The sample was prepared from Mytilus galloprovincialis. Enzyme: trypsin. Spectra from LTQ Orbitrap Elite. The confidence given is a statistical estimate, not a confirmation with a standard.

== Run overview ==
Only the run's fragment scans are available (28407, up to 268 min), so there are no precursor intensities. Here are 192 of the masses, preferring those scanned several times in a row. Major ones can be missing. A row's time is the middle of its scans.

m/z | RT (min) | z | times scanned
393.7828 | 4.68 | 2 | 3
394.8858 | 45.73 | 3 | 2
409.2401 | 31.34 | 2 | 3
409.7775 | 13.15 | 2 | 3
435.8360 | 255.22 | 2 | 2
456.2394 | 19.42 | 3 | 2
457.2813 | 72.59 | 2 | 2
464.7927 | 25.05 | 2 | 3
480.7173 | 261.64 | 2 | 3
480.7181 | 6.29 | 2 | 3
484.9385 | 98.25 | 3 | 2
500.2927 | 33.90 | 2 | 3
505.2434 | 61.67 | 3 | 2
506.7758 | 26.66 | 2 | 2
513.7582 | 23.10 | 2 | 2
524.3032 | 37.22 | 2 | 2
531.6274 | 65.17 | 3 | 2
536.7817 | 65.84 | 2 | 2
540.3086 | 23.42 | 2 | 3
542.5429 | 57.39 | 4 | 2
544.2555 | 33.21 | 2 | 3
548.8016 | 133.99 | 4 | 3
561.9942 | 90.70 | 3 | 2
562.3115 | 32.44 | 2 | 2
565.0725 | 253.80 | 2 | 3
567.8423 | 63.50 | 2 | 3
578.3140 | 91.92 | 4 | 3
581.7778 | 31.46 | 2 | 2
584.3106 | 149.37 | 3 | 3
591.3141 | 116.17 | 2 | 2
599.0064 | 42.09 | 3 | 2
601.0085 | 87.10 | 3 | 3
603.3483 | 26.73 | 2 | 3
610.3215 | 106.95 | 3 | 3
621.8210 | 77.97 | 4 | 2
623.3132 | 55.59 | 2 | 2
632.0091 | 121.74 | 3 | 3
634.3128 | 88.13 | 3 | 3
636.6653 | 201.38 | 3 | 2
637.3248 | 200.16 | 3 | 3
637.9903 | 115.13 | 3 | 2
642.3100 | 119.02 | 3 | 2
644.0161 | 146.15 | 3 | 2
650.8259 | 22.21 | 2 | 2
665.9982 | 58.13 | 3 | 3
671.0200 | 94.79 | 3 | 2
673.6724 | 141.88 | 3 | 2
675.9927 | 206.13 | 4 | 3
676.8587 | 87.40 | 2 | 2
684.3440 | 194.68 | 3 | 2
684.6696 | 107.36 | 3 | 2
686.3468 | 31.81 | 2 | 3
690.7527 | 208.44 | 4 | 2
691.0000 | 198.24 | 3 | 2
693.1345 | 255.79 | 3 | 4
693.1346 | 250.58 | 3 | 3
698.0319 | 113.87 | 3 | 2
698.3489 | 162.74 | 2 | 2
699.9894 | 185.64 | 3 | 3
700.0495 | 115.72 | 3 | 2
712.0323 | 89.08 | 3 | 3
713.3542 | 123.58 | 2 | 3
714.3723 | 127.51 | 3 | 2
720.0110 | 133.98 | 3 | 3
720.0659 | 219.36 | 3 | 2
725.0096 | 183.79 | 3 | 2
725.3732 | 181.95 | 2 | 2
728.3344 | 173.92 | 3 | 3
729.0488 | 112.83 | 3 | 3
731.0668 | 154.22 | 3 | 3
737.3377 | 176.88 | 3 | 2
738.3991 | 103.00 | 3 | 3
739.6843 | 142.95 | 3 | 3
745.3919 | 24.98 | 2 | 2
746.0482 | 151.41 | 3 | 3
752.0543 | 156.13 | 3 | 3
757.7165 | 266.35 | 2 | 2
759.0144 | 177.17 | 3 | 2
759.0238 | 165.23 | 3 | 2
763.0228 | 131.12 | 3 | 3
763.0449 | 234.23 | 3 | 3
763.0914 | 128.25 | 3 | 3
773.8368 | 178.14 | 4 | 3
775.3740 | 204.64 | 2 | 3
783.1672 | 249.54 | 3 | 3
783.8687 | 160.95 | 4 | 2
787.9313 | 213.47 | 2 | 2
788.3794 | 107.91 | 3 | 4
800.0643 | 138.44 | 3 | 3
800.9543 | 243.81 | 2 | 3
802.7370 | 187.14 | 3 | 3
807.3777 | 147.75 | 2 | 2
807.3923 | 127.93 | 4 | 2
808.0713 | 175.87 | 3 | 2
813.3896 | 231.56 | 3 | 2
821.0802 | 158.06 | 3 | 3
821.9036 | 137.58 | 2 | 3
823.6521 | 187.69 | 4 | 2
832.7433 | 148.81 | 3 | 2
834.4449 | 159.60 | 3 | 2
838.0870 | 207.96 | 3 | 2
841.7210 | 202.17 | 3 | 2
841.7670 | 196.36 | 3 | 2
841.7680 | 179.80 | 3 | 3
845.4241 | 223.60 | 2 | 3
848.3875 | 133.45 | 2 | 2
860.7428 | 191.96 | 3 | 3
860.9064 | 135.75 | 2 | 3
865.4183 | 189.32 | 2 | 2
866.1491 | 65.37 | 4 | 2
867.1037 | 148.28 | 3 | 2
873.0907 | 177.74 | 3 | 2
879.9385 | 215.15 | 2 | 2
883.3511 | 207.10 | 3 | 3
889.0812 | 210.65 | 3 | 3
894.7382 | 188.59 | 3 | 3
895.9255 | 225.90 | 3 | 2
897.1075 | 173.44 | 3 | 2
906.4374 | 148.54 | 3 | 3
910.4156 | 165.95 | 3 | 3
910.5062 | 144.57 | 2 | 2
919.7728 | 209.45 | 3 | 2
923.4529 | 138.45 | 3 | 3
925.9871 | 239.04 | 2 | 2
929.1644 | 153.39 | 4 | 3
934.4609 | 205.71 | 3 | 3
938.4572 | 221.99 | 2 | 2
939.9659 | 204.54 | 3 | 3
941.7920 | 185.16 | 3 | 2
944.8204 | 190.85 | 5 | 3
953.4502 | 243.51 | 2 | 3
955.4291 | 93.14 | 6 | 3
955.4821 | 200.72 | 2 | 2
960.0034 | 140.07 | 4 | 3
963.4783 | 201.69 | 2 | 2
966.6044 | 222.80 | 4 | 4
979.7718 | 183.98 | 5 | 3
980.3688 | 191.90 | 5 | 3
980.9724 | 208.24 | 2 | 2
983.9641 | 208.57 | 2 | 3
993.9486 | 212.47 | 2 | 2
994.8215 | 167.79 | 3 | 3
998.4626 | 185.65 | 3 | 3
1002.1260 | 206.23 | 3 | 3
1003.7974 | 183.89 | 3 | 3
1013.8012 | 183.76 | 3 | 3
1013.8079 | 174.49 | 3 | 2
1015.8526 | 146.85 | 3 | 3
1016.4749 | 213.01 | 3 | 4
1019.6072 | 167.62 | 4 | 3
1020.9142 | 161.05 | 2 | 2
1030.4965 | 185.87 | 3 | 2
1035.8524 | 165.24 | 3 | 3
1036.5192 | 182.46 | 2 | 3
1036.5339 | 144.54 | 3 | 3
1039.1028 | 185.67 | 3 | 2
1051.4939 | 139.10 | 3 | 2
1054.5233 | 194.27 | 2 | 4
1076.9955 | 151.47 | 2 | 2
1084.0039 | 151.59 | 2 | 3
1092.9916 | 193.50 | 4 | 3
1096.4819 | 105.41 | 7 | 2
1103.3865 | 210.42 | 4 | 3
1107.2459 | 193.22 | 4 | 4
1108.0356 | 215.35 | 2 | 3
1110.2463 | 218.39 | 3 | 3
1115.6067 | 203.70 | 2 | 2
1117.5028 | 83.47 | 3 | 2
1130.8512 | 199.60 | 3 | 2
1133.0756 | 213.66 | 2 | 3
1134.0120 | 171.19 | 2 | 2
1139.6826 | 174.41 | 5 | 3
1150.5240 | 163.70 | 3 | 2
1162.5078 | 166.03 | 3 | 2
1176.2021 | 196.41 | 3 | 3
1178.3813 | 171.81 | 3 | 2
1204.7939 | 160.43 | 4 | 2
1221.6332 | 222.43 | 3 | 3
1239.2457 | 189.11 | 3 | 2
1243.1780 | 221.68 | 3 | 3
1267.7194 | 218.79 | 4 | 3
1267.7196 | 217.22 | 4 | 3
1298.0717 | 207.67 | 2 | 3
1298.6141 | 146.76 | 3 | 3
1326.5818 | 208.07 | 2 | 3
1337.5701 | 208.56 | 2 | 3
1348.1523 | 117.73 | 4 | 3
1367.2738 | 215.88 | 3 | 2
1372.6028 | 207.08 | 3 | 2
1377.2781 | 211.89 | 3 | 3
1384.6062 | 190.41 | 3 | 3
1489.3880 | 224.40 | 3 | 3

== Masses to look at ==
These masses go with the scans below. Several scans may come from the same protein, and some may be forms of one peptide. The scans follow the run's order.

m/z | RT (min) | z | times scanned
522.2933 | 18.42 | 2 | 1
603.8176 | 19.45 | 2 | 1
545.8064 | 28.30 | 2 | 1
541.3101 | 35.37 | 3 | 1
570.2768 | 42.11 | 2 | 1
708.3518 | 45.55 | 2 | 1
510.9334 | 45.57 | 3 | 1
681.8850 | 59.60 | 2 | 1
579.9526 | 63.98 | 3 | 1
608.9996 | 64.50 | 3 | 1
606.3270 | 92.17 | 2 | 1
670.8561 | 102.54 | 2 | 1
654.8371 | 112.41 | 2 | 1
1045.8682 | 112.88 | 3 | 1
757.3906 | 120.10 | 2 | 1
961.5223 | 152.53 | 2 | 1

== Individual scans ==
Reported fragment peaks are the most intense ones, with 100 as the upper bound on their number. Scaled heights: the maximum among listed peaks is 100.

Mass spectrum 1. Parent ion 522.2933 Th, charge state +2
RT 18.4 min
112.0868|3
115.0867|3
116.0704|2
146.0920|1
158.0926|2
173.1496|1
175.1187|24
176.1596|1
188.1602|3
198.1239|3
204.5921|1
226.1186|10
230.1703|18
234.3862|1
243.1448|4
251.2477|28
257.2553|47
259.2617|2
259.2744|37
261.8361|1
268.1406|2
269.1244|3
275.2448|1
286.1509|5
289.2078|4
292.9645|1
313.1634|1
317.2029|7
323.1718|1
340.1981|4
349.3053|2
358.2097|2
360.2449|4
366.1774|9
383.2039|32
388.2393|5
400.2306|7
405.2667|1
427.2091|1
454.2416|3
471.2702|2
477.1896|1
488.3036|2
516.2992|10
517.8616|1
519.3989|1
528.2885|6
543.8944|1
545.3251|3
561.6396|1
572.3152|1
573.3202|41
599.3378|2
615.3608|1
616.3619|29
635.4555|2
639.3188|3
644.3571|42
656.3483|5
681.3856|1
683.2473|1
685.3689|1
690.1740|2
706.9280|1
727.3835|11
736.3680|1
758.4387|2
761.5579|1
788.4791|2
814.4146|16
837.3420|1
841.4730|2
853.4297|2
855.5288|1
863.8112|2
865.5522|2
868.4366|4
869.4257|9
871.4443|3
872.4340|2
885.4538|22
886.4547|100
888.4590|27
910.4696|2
Assignments:
mz,ion
112.0868,R-NH3 immonium
158.0926,y1-NH3
175.1187,y1
226.1186,int(GAP)
230.1703,intact tag
286.1509,y2-NH3
289.2078,a1
317.2029,b1
360.2449,a2
383.2039,y3-NH3
388.2393,b2
400.2306,y3
454.2416,y4-NH3
471.2702,y4
488.3036,a3
516.2992,b3
528.2885,y5
545.3251,a4
573.3202,b4
616.3619,a5
639.3188,y6-NH3
644.3571,b5
656.3483,y6
727.3835,y7
Candidate: (tmt)-SAQGAPQR [confident]

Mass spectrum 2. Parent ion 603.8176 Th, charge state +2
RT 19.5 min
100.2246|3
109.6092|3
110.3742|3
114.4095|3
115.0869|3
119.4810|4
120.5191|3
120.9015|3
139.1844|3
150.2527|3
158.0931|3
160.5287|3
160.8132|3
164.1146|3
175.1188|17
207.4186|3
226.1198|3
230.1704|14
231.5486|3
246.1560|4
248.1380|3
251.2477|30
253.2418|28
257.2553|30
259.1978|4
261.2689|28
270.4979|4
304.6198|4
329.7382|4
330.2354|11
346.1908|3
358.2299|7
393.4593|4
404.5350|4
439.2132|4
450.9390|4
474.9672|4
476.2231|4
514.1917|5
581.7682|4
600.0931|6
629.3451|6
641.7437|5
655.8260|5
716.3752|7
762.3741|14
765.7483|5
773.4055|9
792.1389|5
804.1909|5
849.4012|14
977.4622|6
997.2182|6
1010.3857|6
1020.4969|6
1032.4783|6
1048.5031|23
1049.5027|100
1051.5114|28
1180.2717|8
Assignments:
mz,ion
158.0931,y1-NH3
175.1188,y1
230.1704,intact tag
246.1560,y2
259.1978,a1
330.2354,a2
358.2299,b2
629.3451,b5
716.3752,b6
762.3741,y8
773.4055,b7
849.4012,y9
Candidate: (tmt)-GASPSSGTSAR [confident]

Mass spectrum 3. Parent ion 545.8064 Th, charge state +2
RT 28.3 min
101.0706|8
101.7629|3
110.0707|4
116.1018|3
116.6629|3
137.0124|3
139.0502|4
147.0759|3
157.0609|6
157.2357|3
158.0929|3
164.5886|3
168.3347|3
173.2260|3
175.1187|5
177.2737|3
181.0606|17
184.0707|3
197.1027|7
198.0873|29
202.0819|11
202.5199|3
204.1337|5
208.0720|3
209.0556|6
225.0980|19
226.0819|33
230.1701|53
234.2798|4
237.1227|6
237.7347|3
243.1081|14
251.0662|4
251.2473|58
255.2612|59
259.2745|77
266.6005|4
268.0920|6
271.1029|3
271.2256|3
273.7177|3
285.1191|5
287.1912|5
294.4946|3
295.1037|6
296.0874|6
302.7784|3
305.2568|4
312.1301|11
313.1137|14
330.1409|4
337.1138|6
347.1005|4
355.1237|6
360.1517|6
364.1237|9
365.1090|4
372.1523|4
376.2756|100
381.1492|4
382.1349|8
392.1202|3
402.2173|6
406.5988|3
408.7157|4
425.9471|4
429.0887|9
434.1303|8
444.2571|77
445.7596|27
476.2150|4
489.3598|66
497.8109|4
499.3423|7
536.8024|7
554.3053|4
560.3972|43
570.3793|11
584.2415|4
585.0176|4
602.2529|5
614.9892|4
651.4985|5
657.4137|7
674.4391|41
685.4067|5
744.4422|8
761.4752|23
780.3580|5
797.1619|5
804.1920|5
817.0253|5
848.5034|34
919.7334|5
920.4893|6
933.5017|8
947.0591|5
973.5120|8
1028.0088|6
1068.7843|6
Assignments:
mz,ion
101.0706,a1
225.0980,b2-H2O
226.0819,b2-NH3
230.1701,intact tag
243.1081,b2
312.1301,b3-H2O
313.1137,b3-NH3
330.1409,b3
360.1517,int(SSNA)
376.2756,y1
489.3598,y2
536.8024,prec-H2O²⁺
560.3972,y3
584.2415,b6-H2O
602.2529,b6
657.4137,y4-NH3
674.4391,y4
744.4422,y5-NH3
761.4752,y5
848.5034,y6
Candidate: QNSSNALK(tmt) [confident]

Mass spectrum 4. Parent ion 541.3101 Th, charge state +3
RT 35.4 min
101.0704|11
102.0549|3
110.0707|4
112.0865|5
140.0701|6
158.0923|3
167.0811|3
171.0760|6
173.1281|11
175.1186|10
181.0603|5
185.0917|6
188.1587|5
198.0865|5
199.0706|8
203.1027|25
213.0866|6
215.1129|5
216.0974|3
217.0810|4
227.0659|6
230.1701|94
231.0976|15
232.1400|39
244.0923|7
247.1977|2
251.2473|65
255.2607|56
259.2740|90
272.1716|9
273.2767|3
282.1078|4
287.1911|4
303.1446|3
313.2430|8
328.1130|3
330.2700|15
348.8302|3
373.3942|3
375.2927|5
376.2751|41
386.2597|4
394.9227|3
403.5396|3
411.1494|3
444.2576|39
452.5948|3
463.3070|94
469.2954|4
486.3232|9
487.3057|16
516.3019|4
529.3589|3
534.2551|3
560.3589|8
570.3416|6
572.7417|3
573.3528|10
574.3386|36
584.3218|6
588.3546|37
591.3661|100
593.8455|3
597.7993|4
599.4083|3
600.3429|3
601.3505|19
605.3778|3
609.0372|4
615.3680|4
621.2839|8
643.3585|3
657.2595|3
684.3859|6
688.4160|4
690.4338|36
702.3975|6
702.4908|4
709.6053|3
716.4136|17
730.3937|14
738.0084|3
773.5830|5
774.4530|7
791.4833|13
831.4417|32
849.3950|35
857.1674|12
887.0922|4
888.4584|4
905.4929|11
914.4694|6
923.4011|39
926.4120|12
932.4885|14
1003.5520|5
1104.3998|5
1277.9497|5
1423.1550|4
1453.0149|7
Assignments:
mz,ion
101.0704,Q immonium
102.0549,E immonium
203.1027,a2
213.0866,b2-H2O
230.1701,intact tag
231.0976,b2
376.2751,y1
463.3070,y2
560.3589,a3
570.3416,b3-H2O
573.3528,y3-H2O
574.3386,y3-NH3
588.3546,b3
591.3661,y3
601.3505,int(K(tmt)QD)
615.3680,int(EK(tmt)Q)
688.4160,a4
690.4338,y4
702.3975,int(K(tmt)QDT)
716.4136,b4
730.3937,int(EK(tmt)QD)
774.4530,y5-NH3
791.4833,y5
831.4417,b5
914.4694,b6-H2O
932.4885,b6
Candidate: TEK(tmt)QDTVQSK(tmt) [confident]

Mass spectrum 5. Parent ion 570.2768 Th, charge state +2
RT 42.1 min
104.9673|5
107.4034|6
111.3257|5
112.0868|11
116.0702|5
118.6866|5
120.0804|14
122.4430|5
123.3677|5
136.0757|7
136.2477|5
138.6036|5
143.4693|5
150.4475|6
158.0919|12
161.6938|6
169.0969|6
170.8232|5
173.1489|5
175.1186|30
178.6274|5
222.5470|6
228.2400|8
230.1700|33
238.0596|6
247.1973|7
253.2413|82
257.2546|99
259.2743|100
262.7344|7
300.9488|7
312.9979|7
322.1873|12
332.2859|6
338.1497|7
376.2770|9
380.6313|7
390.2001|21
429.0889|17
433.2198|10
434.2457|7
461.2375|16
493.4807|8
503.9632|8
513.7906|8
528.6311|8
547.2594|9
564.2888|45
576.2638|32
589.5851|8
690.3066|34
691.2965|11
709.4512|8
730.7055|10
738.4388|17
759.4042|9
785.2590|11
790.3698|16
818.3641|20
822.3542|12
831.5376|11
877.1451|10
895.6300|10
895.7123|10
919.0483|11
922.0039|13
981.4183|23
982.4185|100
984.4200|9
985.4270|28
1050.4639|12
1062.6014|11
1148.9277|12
Assignments:
mz,ion
112.0868,R-NH3 immonium
120.0804,F immonium
158.0919,y1-NH3
175.1186,y1
230.1700,intact tag
322.1873,y2
390.2001,b1
433.2198,y3-NH3
461.2375,b2
547.2594,y4-NH3
564.2888,y4
576.2638,b3
690.3066,b4
790.3698,a5
818.3641,b5
Candidate: (tmt)-C(cam)ADNQFR [probable]

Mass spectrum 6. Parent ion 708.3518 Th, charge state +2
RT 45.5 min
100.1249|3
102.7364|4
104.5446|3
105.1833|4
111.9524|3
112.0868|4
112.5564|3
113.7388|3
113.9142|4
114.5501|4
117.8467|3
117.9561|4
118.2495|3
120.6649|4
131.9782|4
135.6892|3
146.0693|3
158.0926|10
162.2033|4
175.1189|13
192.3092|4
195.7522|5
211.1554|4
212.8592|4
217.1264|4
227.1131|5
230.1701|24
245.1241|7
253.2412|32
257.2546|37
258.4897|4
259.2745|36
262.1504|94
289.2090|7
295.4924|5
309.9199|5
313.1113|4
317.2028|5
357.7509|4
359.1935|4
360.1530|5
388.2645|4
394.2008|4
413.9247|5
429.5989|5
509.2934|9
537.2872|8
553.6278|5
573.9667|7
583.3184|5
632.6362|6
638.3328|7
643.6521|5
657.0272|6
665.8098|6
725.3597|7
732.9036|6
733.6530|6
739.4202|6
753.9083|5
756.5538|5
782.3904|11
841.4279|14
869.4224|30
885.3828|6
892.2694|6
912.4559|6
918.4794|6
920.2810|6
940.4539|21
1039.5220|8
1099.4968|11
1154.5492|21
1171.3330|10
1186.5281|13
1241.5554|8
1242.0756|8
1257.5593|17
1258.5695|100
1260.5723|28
Assignments:
mz,ion
112.0868,R-NH3 immonium
158.0926,y1-NH3
175.1189,y1
230.1701,intact tag
245.1241,y2-NH3
262.1504,y2
289.2090,a1
317.2028,b1
360.1530,y3-NH3
509.2934,a3
537.2872,b3
638.3328,b4
725.3597,b5
782.3904,b6
841.4279,a7
869.4224,b7
912.4559,a8
940.4539,b8
1039.5220,b9
1099.4968,y11
1154.5492,b10
Candidate: (tmt)-SGYTSGSAVDSR [confident]

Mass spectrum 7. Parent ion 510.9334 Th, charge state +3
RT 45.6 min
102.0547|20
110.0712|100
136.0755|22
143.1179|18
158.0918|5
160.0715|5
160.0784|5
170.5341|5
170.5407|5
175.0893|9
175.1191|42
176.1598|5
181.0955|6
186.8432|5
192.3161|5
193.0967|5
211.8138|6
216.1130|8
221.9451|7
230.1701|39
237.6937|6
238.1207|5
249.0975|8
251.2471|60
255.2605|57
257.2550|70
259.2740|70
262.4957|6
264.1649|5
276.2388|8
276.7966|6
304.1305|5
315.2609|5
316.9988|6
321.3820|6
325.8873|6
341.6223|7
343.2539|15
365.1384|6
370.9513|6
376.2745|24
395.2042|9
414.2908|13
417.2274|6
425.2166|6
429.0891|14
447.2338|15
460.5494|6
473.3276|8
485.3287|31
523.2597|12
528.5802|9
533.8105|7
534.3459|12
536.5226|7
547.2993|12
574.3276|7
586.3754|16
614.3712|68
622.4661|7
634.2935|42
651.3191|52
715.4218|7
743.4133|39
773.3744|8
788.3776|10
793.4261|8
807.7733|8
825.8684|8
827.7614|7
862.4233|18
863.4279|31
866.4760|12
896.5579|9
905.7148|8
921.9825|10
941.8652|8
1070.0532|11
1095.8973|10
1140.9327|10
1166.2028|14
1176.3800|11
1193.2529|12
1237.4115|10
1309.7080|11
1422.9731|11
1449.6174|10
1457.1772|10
Assignments:
mz,ion
102.0547,E immonium
110.0712,H immonium
136.0755,Y immonium
158.0918,y1-NH3
175.1191,y1
230.1701,intact tag
315.2609,a1
343.2539,b1
395.2042,y3
414.2908,b2
485.3287,b3
523.2597,y4
586.3754,a4
614.3712,b4
634.2935,y5-NH3
651.3191,y5
715.4218,a5
743.4133,b5
788.3776,y6
Candidate: (tmt)-LAAEEHQQGYR [confident]

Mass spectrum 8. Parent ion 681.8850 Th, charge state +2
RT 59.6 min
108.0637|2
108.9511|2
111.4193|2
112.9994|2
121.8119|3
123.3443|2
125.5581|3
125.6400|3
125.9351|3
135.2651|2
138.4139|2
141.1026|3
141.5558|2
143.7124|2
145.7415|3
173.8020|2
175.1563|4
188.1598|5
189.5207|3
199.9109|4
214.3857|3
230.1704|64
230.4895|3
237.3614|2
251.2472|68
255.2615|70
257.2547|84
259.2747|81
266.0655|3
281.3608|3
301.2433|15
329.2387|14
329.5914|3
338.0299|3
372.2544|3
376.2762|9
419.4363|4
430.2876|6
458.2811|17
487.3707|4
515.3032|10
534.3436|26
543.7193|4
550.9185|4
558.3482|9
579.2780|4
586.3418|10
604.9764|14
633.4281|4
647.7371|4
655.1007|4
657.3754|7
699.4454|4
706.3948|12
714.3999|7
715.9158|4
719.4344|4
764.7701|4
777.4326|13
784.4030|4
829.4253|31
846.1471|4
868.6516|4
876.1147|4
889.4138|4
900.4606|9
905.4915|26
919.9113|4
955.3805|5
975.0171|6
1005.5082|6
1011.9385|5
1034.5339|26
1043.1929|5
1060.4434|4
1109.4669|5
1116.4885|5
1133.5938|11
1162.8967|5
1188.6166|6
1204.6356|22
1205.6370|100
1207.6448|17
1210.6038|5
Assignments:
mz,ion
230.1704,intact tag
301.2433,a1
329.2387,b1
376.2762,y1
430.2876,a2
458.2811,b2
515.3032,b3
534.3436,y3
558.3482,a4
586.3418,b4
657.3754,b5
706.3948,y5
714.3999,b6
777.4326,y6
829.4253,b7
900.4606,b8
905.4915,y8
1034.5339,y9
Candidate: (tmt)-VEGAAGDASK(tmt) [confident]

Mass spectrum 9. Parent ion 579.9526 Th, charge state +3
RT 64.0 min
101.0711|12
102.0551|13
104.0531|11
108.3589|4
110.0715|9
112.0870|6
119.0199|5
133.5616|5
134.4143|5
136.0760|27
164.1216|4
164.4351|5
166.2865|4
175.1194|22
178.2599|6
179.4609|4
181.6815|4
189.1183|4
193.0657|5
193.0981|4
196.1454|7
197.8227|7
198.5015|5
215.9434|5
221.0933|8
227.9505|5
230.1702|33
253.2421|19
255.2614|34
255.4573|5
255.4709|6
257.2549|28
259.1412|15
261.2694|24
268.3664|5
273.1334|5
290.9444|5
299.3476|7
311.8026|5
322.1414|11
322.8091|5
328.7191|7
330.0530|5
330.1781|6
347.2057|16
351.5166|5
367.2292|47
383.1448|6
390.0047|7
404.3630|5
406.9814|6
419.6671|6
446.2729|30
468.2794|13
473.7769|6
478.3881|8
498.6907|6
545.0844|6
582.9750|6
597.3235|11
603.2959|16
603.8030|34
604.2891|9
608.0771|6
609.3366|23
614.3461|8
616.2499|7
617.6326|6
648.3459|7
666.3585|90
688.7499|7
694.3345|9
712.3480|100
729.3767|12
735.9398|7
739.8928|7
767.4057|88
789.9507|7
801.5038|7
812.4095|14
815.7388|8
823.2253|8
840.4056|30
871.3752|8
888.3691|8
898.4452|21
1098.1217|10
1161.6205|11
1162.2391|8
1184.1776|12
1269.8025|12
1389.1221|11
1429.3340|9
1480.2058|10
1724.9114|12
Assignments:
mz,ion
101.0711,Q immonium
102.0551,E immonium
104.0531,M immonium
110.0715,H immonium
112.0870,R-NH3 immonium
136.0760,Y immonium
175.1194,y1
193.0981,int(GY-CO)
221.0933,int(GY)
230.1702,intact tag
259.1412,y2-NH3
322.1414,int(TGY)
330.1781,y3-NH3
347.2057,y3
367.2292,b1
446.2729,y4
468.2794,b2
597.3235,b3
609.3366,y5
648.3459,y6-H2O
666.3585,y6
694.3345,b4-H2O
712.3480,b4
767.4057,y7
812.4095,a5
840.4056,b5
898.4452,y8
Candidate: (tmt)-HTEDQMTGYVATR [confident]

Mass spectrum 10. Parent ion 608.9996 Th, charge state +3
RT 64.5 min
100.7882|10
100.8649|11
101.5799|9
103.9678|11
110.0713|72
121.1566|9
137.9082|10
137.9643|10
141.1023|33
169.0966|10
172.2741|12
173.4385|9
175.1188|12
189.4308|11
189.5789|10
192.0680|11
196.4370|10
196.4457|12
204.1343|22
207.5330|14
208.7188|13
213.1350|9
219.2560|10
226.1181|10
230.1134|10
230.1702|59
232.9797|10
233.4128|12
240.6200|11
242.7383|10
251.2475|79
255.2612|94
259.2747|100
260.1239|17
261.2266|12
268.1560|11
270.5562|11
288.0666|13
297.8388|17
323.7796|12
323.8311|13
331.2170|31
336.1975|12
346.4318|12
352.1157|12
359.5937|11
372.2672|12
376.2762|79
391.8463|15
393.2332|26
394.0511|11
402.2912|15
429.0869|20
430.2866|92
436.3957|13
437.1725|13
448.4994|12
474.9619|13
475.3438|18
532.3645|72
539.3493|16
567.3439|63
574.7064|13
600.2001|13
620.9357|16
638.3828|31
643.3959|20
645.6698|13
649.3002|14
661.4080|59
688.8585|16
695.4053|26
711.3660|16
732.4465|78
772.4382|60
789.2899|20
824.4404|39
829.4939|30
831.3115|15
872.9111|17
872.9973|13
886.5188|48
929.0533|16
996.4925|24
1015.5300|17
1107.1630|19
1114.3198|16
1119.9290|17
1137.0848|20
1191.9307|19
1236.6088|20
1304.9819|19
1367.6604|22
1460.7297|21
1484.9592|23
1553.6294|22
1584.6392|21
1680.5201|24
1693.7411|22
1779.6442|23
Assignments:
mz,ion
110.0713,H immonium
226.1181,int(GPA)
230.1702,intact tag
331.2170,b1
376.2762,y1
402.2912,a2
430.2866,b2
475.3438,y2
532.3645,y3
539.3493,a3
567.3439,b3
638.3828,b4
643.3959,y4-H2O
661.4080,y4
695.4053,b5
732.4465,y5
824.4404,b6
829.4939,y6
886.5188,y7
996.4925,b8
Candidate: (tmt)-TVHAGEN(deam)GPAEGVK(tmt) [probable]

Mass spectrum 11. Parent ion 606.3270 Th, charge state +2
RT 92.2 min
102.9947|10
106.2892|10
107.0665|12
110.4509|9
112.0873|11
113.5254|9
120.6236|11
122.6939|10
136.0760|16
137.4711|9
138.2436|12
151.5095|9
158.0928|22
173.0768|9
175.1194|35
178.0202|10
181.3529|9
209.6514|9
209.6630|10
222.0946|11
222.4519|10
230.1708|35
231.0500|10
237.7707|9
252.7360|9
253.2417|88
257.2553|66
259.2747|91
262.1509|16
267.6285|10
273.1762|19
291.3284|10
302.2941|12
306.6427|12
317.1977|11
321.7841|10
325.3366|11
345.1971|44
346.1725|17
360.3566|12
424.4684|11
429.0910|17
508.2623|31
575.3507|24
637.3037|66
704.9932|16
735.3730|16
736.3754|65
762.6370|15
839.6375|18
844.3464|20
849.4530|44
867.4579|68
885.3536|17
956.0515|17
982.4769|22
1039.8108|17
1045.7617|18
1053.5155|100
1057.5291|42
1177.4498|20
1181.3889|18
Assignments:
mz,ion
112.0873,R-NH3 immonium
136.0760,Y immonium
158.0928,y1-NH3
175.1194,y1
230.1708,intact tag
262.1509,y2
345.1971,b1
346.1725,y3-NH3
508.2623,b2
575.3507,y5
637.3037,b3
736.3754,b4
849.4530,b5
867.4579,y7
Candidate: (tmt)-DYEVLTSR [probable]

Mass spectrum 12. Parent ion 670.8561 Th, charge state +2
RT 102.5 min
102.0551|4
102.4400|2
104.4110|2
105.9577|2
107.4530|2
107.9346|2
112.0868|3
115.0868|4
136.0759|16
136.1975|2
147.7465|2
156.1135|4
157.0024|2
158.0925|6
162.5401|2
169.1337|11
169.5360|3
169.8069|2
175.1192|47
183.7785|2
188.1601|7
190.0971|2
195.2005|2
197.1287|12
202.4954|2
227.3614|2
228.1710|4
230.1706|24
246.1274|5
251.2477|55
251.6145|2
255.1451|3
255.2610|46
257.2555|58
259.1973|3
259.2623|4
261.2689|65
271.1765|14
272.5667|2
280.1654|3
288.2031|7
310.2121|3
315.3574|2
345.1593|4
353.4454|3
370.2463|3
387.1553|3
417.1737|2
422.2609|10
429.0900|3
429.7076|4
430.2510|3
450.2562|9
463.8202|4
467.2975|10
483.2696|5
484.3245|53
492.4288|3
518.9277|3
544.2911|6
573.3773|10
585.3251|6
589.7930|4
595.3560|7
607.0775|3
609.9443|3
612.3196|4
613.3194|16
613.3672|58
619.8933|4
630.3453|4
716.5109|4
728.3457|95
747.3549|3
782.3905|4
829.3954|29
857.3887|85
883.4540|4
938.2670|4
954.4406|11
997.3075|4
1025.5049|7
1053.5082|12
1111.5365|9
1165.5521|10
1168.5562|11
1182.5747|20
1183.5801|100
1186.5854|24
Assignments:
mz,ion
102.0551,E immonium
112.0868,R-NH3 immonium
136.0759,Y immonium
158.0925,y1-NH3
169.1337,int(PV-CO)
175.1192,y1
197.1287,int(PV)
230.1706,intact tag
259.1973,a1
271.1765,y2-NH3
288.2031,y2
310.2121,int(PVL)
370.2463,y3-NH3
422.2609,a2
450.2562,b2
467.2975,y4-NH3
484.3245,y4
585.3251,a3
595.3560,y5-H2O
613.3194,b3
613.3672,y5
728.3457,b4
829.3954,a5
857.3887,b5
954.4406,b6
1053.5082,b7
Candidate: (tmt)-GYYDEPVLR [confident]

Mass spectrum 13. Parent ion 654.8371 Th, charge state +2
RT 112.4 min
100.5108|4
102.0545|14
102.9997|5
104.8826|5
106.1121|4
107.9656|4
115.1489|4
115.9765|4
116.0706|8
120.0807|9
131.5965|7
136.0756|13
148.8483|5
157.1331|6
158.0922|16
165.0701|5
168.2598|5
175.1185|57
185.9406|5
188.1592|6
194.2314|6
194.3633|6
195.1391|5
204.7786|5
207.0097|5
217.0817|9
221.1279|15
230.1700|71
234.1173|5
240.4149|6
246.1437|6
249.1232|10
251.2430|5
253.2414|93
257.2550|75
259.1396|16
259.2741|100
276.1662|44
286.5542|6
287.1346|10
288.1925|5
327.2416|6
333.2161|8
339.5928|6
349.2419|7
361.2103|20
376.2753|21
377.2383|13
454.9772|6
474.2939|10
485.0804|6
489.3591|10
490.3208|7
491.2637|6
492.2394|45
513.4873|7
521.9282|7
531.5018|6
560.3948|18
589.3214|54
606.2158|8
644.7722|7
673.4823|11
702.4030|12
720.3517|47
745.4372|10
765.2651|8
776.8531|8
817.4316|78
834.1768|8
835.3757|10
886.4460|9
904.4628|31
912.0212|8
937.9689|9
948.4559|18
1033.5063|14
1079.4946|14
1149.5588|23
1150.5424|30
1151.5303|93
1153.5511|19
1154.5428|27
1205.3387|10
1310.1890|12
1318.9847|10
Assignments:
mz,ion
102.0545,E immonium
158.0922,y1-NH3
175.1185,y1
230.1700,intact tag
259.1396,y2-NH3
276.1662,y2
333.2161,a1
361.2103,b1
474.2939,b2
492.2394,y4
589.3214,b3
702.4030,b4
720.3517,y6
817.4316,b5
835.3757,y7
886.4460,b6-H2O
904.4628,b6
948.4559,y8
1033.5063,b7
Candidate: (tmt)-MLDLDSETR [confident]

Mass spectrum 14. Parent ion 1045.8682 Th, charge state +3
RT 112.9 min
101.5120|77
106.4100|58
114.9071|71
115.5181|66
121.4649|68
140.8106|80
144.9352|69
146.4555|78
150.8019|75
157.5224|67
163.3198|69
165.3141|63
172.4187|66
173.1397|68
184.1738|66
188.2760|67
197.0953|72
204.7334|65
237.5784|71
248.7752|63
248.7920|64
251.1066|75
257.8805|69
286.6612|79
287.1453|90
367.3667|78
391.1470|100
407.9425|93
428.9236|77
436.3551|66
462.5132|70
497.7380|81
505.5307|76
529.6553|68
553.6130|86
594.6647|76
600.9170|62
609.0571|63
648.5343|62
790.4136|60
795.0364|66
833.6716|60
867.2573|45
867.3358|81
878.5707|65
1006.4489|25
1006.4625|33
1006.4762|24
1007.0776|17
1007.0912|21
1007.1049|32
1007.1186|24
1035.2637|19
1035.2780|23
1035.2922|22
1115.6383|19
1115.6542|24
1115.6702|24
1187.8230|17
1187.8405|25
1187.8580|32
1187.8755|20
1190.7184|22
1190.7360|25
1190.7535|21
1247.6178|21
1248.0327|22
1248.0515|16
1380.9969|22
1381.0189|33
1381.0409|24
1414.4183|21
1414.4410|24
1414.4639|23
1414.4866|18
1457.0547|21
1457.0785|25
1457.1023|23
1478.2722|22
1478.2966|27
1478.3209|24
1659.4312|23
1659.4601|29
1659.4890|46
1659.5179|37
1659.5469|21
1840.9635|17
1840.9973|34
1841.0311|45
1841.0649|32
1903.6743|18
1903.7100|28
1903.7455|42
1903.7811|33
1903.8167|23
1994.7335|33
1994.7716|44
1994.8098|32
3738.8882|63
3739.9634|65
Assignments: no assignments
Candidate: no peptide assigned

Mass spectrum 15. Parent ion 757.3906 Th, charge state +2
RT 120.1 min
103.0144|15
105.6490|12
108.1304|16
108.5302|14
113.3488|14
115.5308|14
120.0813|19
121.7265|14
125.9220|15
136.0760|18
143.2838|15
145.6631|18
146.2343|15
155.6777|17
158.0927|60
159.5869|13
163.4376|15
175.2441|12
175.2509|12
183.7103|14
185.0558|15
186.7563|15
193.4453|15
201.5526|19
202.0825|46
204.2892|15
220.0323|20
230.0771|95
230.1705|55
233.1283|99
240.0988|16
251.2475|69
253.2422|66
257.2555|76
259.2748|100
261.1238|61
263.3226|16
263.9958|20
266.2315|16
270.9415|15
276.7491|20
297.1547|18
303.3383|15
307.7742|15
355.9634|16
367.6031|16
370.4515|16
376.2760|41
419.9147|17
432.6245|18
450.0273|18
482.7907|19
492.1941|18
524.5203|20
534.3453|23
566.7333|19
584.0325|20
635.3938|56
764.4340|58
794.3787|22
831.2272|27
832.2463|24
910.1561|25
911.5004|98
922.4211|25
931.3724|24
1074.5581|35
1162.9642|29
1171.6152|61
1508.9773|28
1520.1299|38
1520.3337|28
Assignments: no assignments
Candidate: none found

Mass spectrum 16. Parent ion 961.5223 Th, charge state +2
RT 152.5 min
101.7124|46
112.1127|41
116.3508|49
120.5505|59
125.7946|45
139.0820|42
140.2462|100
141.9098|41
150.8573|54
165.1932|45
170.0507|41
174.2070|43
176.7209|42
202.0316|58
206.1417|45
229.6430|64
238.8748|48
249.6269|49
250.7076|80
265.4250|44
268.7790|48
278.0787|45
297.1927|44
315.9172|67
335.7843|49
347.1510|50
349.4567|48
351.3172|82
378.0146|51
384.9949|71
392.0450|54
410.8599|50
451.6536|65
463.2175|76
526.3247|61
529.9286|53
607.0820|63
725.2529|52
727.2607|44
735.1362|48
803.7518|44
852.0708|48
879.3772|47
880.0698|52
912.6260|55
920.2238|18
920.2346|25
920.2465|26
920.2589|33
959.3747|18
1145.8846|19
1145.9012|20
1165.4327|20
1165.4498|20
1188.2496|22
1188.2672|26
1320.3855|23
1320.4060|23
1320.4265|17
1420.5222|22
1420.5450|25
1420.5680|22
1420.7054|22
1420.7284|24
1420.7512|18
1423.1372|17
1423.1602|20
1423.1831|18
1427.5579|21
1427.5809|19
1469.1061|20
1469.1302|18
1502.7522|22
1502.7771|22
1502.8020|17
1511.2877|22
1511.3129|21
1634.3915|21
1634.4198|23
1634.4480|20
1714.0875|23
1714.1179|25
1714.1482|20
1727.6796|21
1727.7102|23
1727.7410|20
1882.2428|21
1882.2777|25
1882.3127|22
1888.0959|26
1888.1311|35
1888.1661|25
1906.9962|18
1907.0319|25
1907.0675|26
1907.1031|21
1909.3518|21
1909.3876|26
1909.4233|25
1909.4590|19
Assignments: no assignments
Candidate: unidentified

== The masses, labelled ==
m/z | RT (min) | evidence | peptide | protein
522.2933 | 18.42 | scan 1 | (tmt)-SAQGAPQR | Citrate transport protein (A0A8B6GQ82)
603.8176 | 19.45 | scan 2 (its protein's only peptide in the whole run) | (tmt)-GASPSSGTSAR | Polycystin 2 (A0A8B6EJ51) (rests on one peptide)
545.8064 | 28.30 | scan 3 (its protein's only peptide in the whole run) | QNSSNALK(tmt) | S-methyl-5'-thioadenosine phosphorylase (A0A8B6EJH7) (rests on one peptide)
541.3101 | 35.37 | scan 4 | TEK(tmt)QDTVQSK(tmt) | Protein DEK (A0A8B6DCF7)
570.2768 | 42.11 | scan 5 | (tmt)-C(cam)ADNQFR | Heparan sulfate proteoglycan 2 (Perlecan) (A0A8B6H9R0)
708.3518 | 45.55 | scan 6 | (tmt)-SGYTSGSAVDSR | Uncharacterized protein (A0A8B6E647)
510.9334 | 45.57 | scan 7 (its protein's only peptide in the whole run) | (tmt)-LAAEEHQQGYR | carnitine O-palmitoyltransferase (A0A8B6HC72) (rests on one peptide)
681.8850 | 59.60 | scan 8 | (tmt)-VEGAAGDASK(tmt) | Calponin-homology (CH) domain-containing protein (A0A8B6CDM1)
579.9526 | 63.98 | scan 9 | (tmt)-HTEDQMTGYVATR | mitogen-activated protein kinase (V9P9M1)
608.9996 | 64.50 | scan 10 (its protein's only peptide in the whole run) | (tmt)-TVHAGEN(deam)GPAEGVK(tmt) | Adenosine deaminase (A0A8B6FHJ8) (rests on one peptide)
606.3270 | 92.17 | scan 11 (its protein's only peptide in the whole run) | (tmt)-DYEVLTSR | Cilia- and flagella-associated protein 58 central coiled coil domain-containing protein (A0A8B6DMR2) (rests on one peptide)
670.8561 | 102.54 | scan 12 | (tmt)-GYYDEPVLR | Heparan sulfate proteoglycan 2 (Perlecan) (A0A8B6H9R0)
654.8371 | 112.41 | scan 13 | (tmt)-MLDLDSETR | mitogen-activated protein kinase (V9P9M1)
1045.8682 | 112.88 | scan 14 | unassigned | -
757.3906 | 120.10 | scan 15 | unassigned | -
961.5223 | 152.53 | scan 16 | unassigned | -

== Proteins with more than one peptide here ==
- Scans 5 and 12: 2 peptides of Heparan sulfate proteoglycan 2 (Perlecan) (MGAL_10B082162, A0A8B6H9R0). These scans cover residues 154-162 and 368-374 of its 2284 residues.
- Scans 9 and 13: 2 peptides of mitogen-activated protein kinase (V9P9M1). These scans cover residues 176-188 and 290-298 of its 353 residues.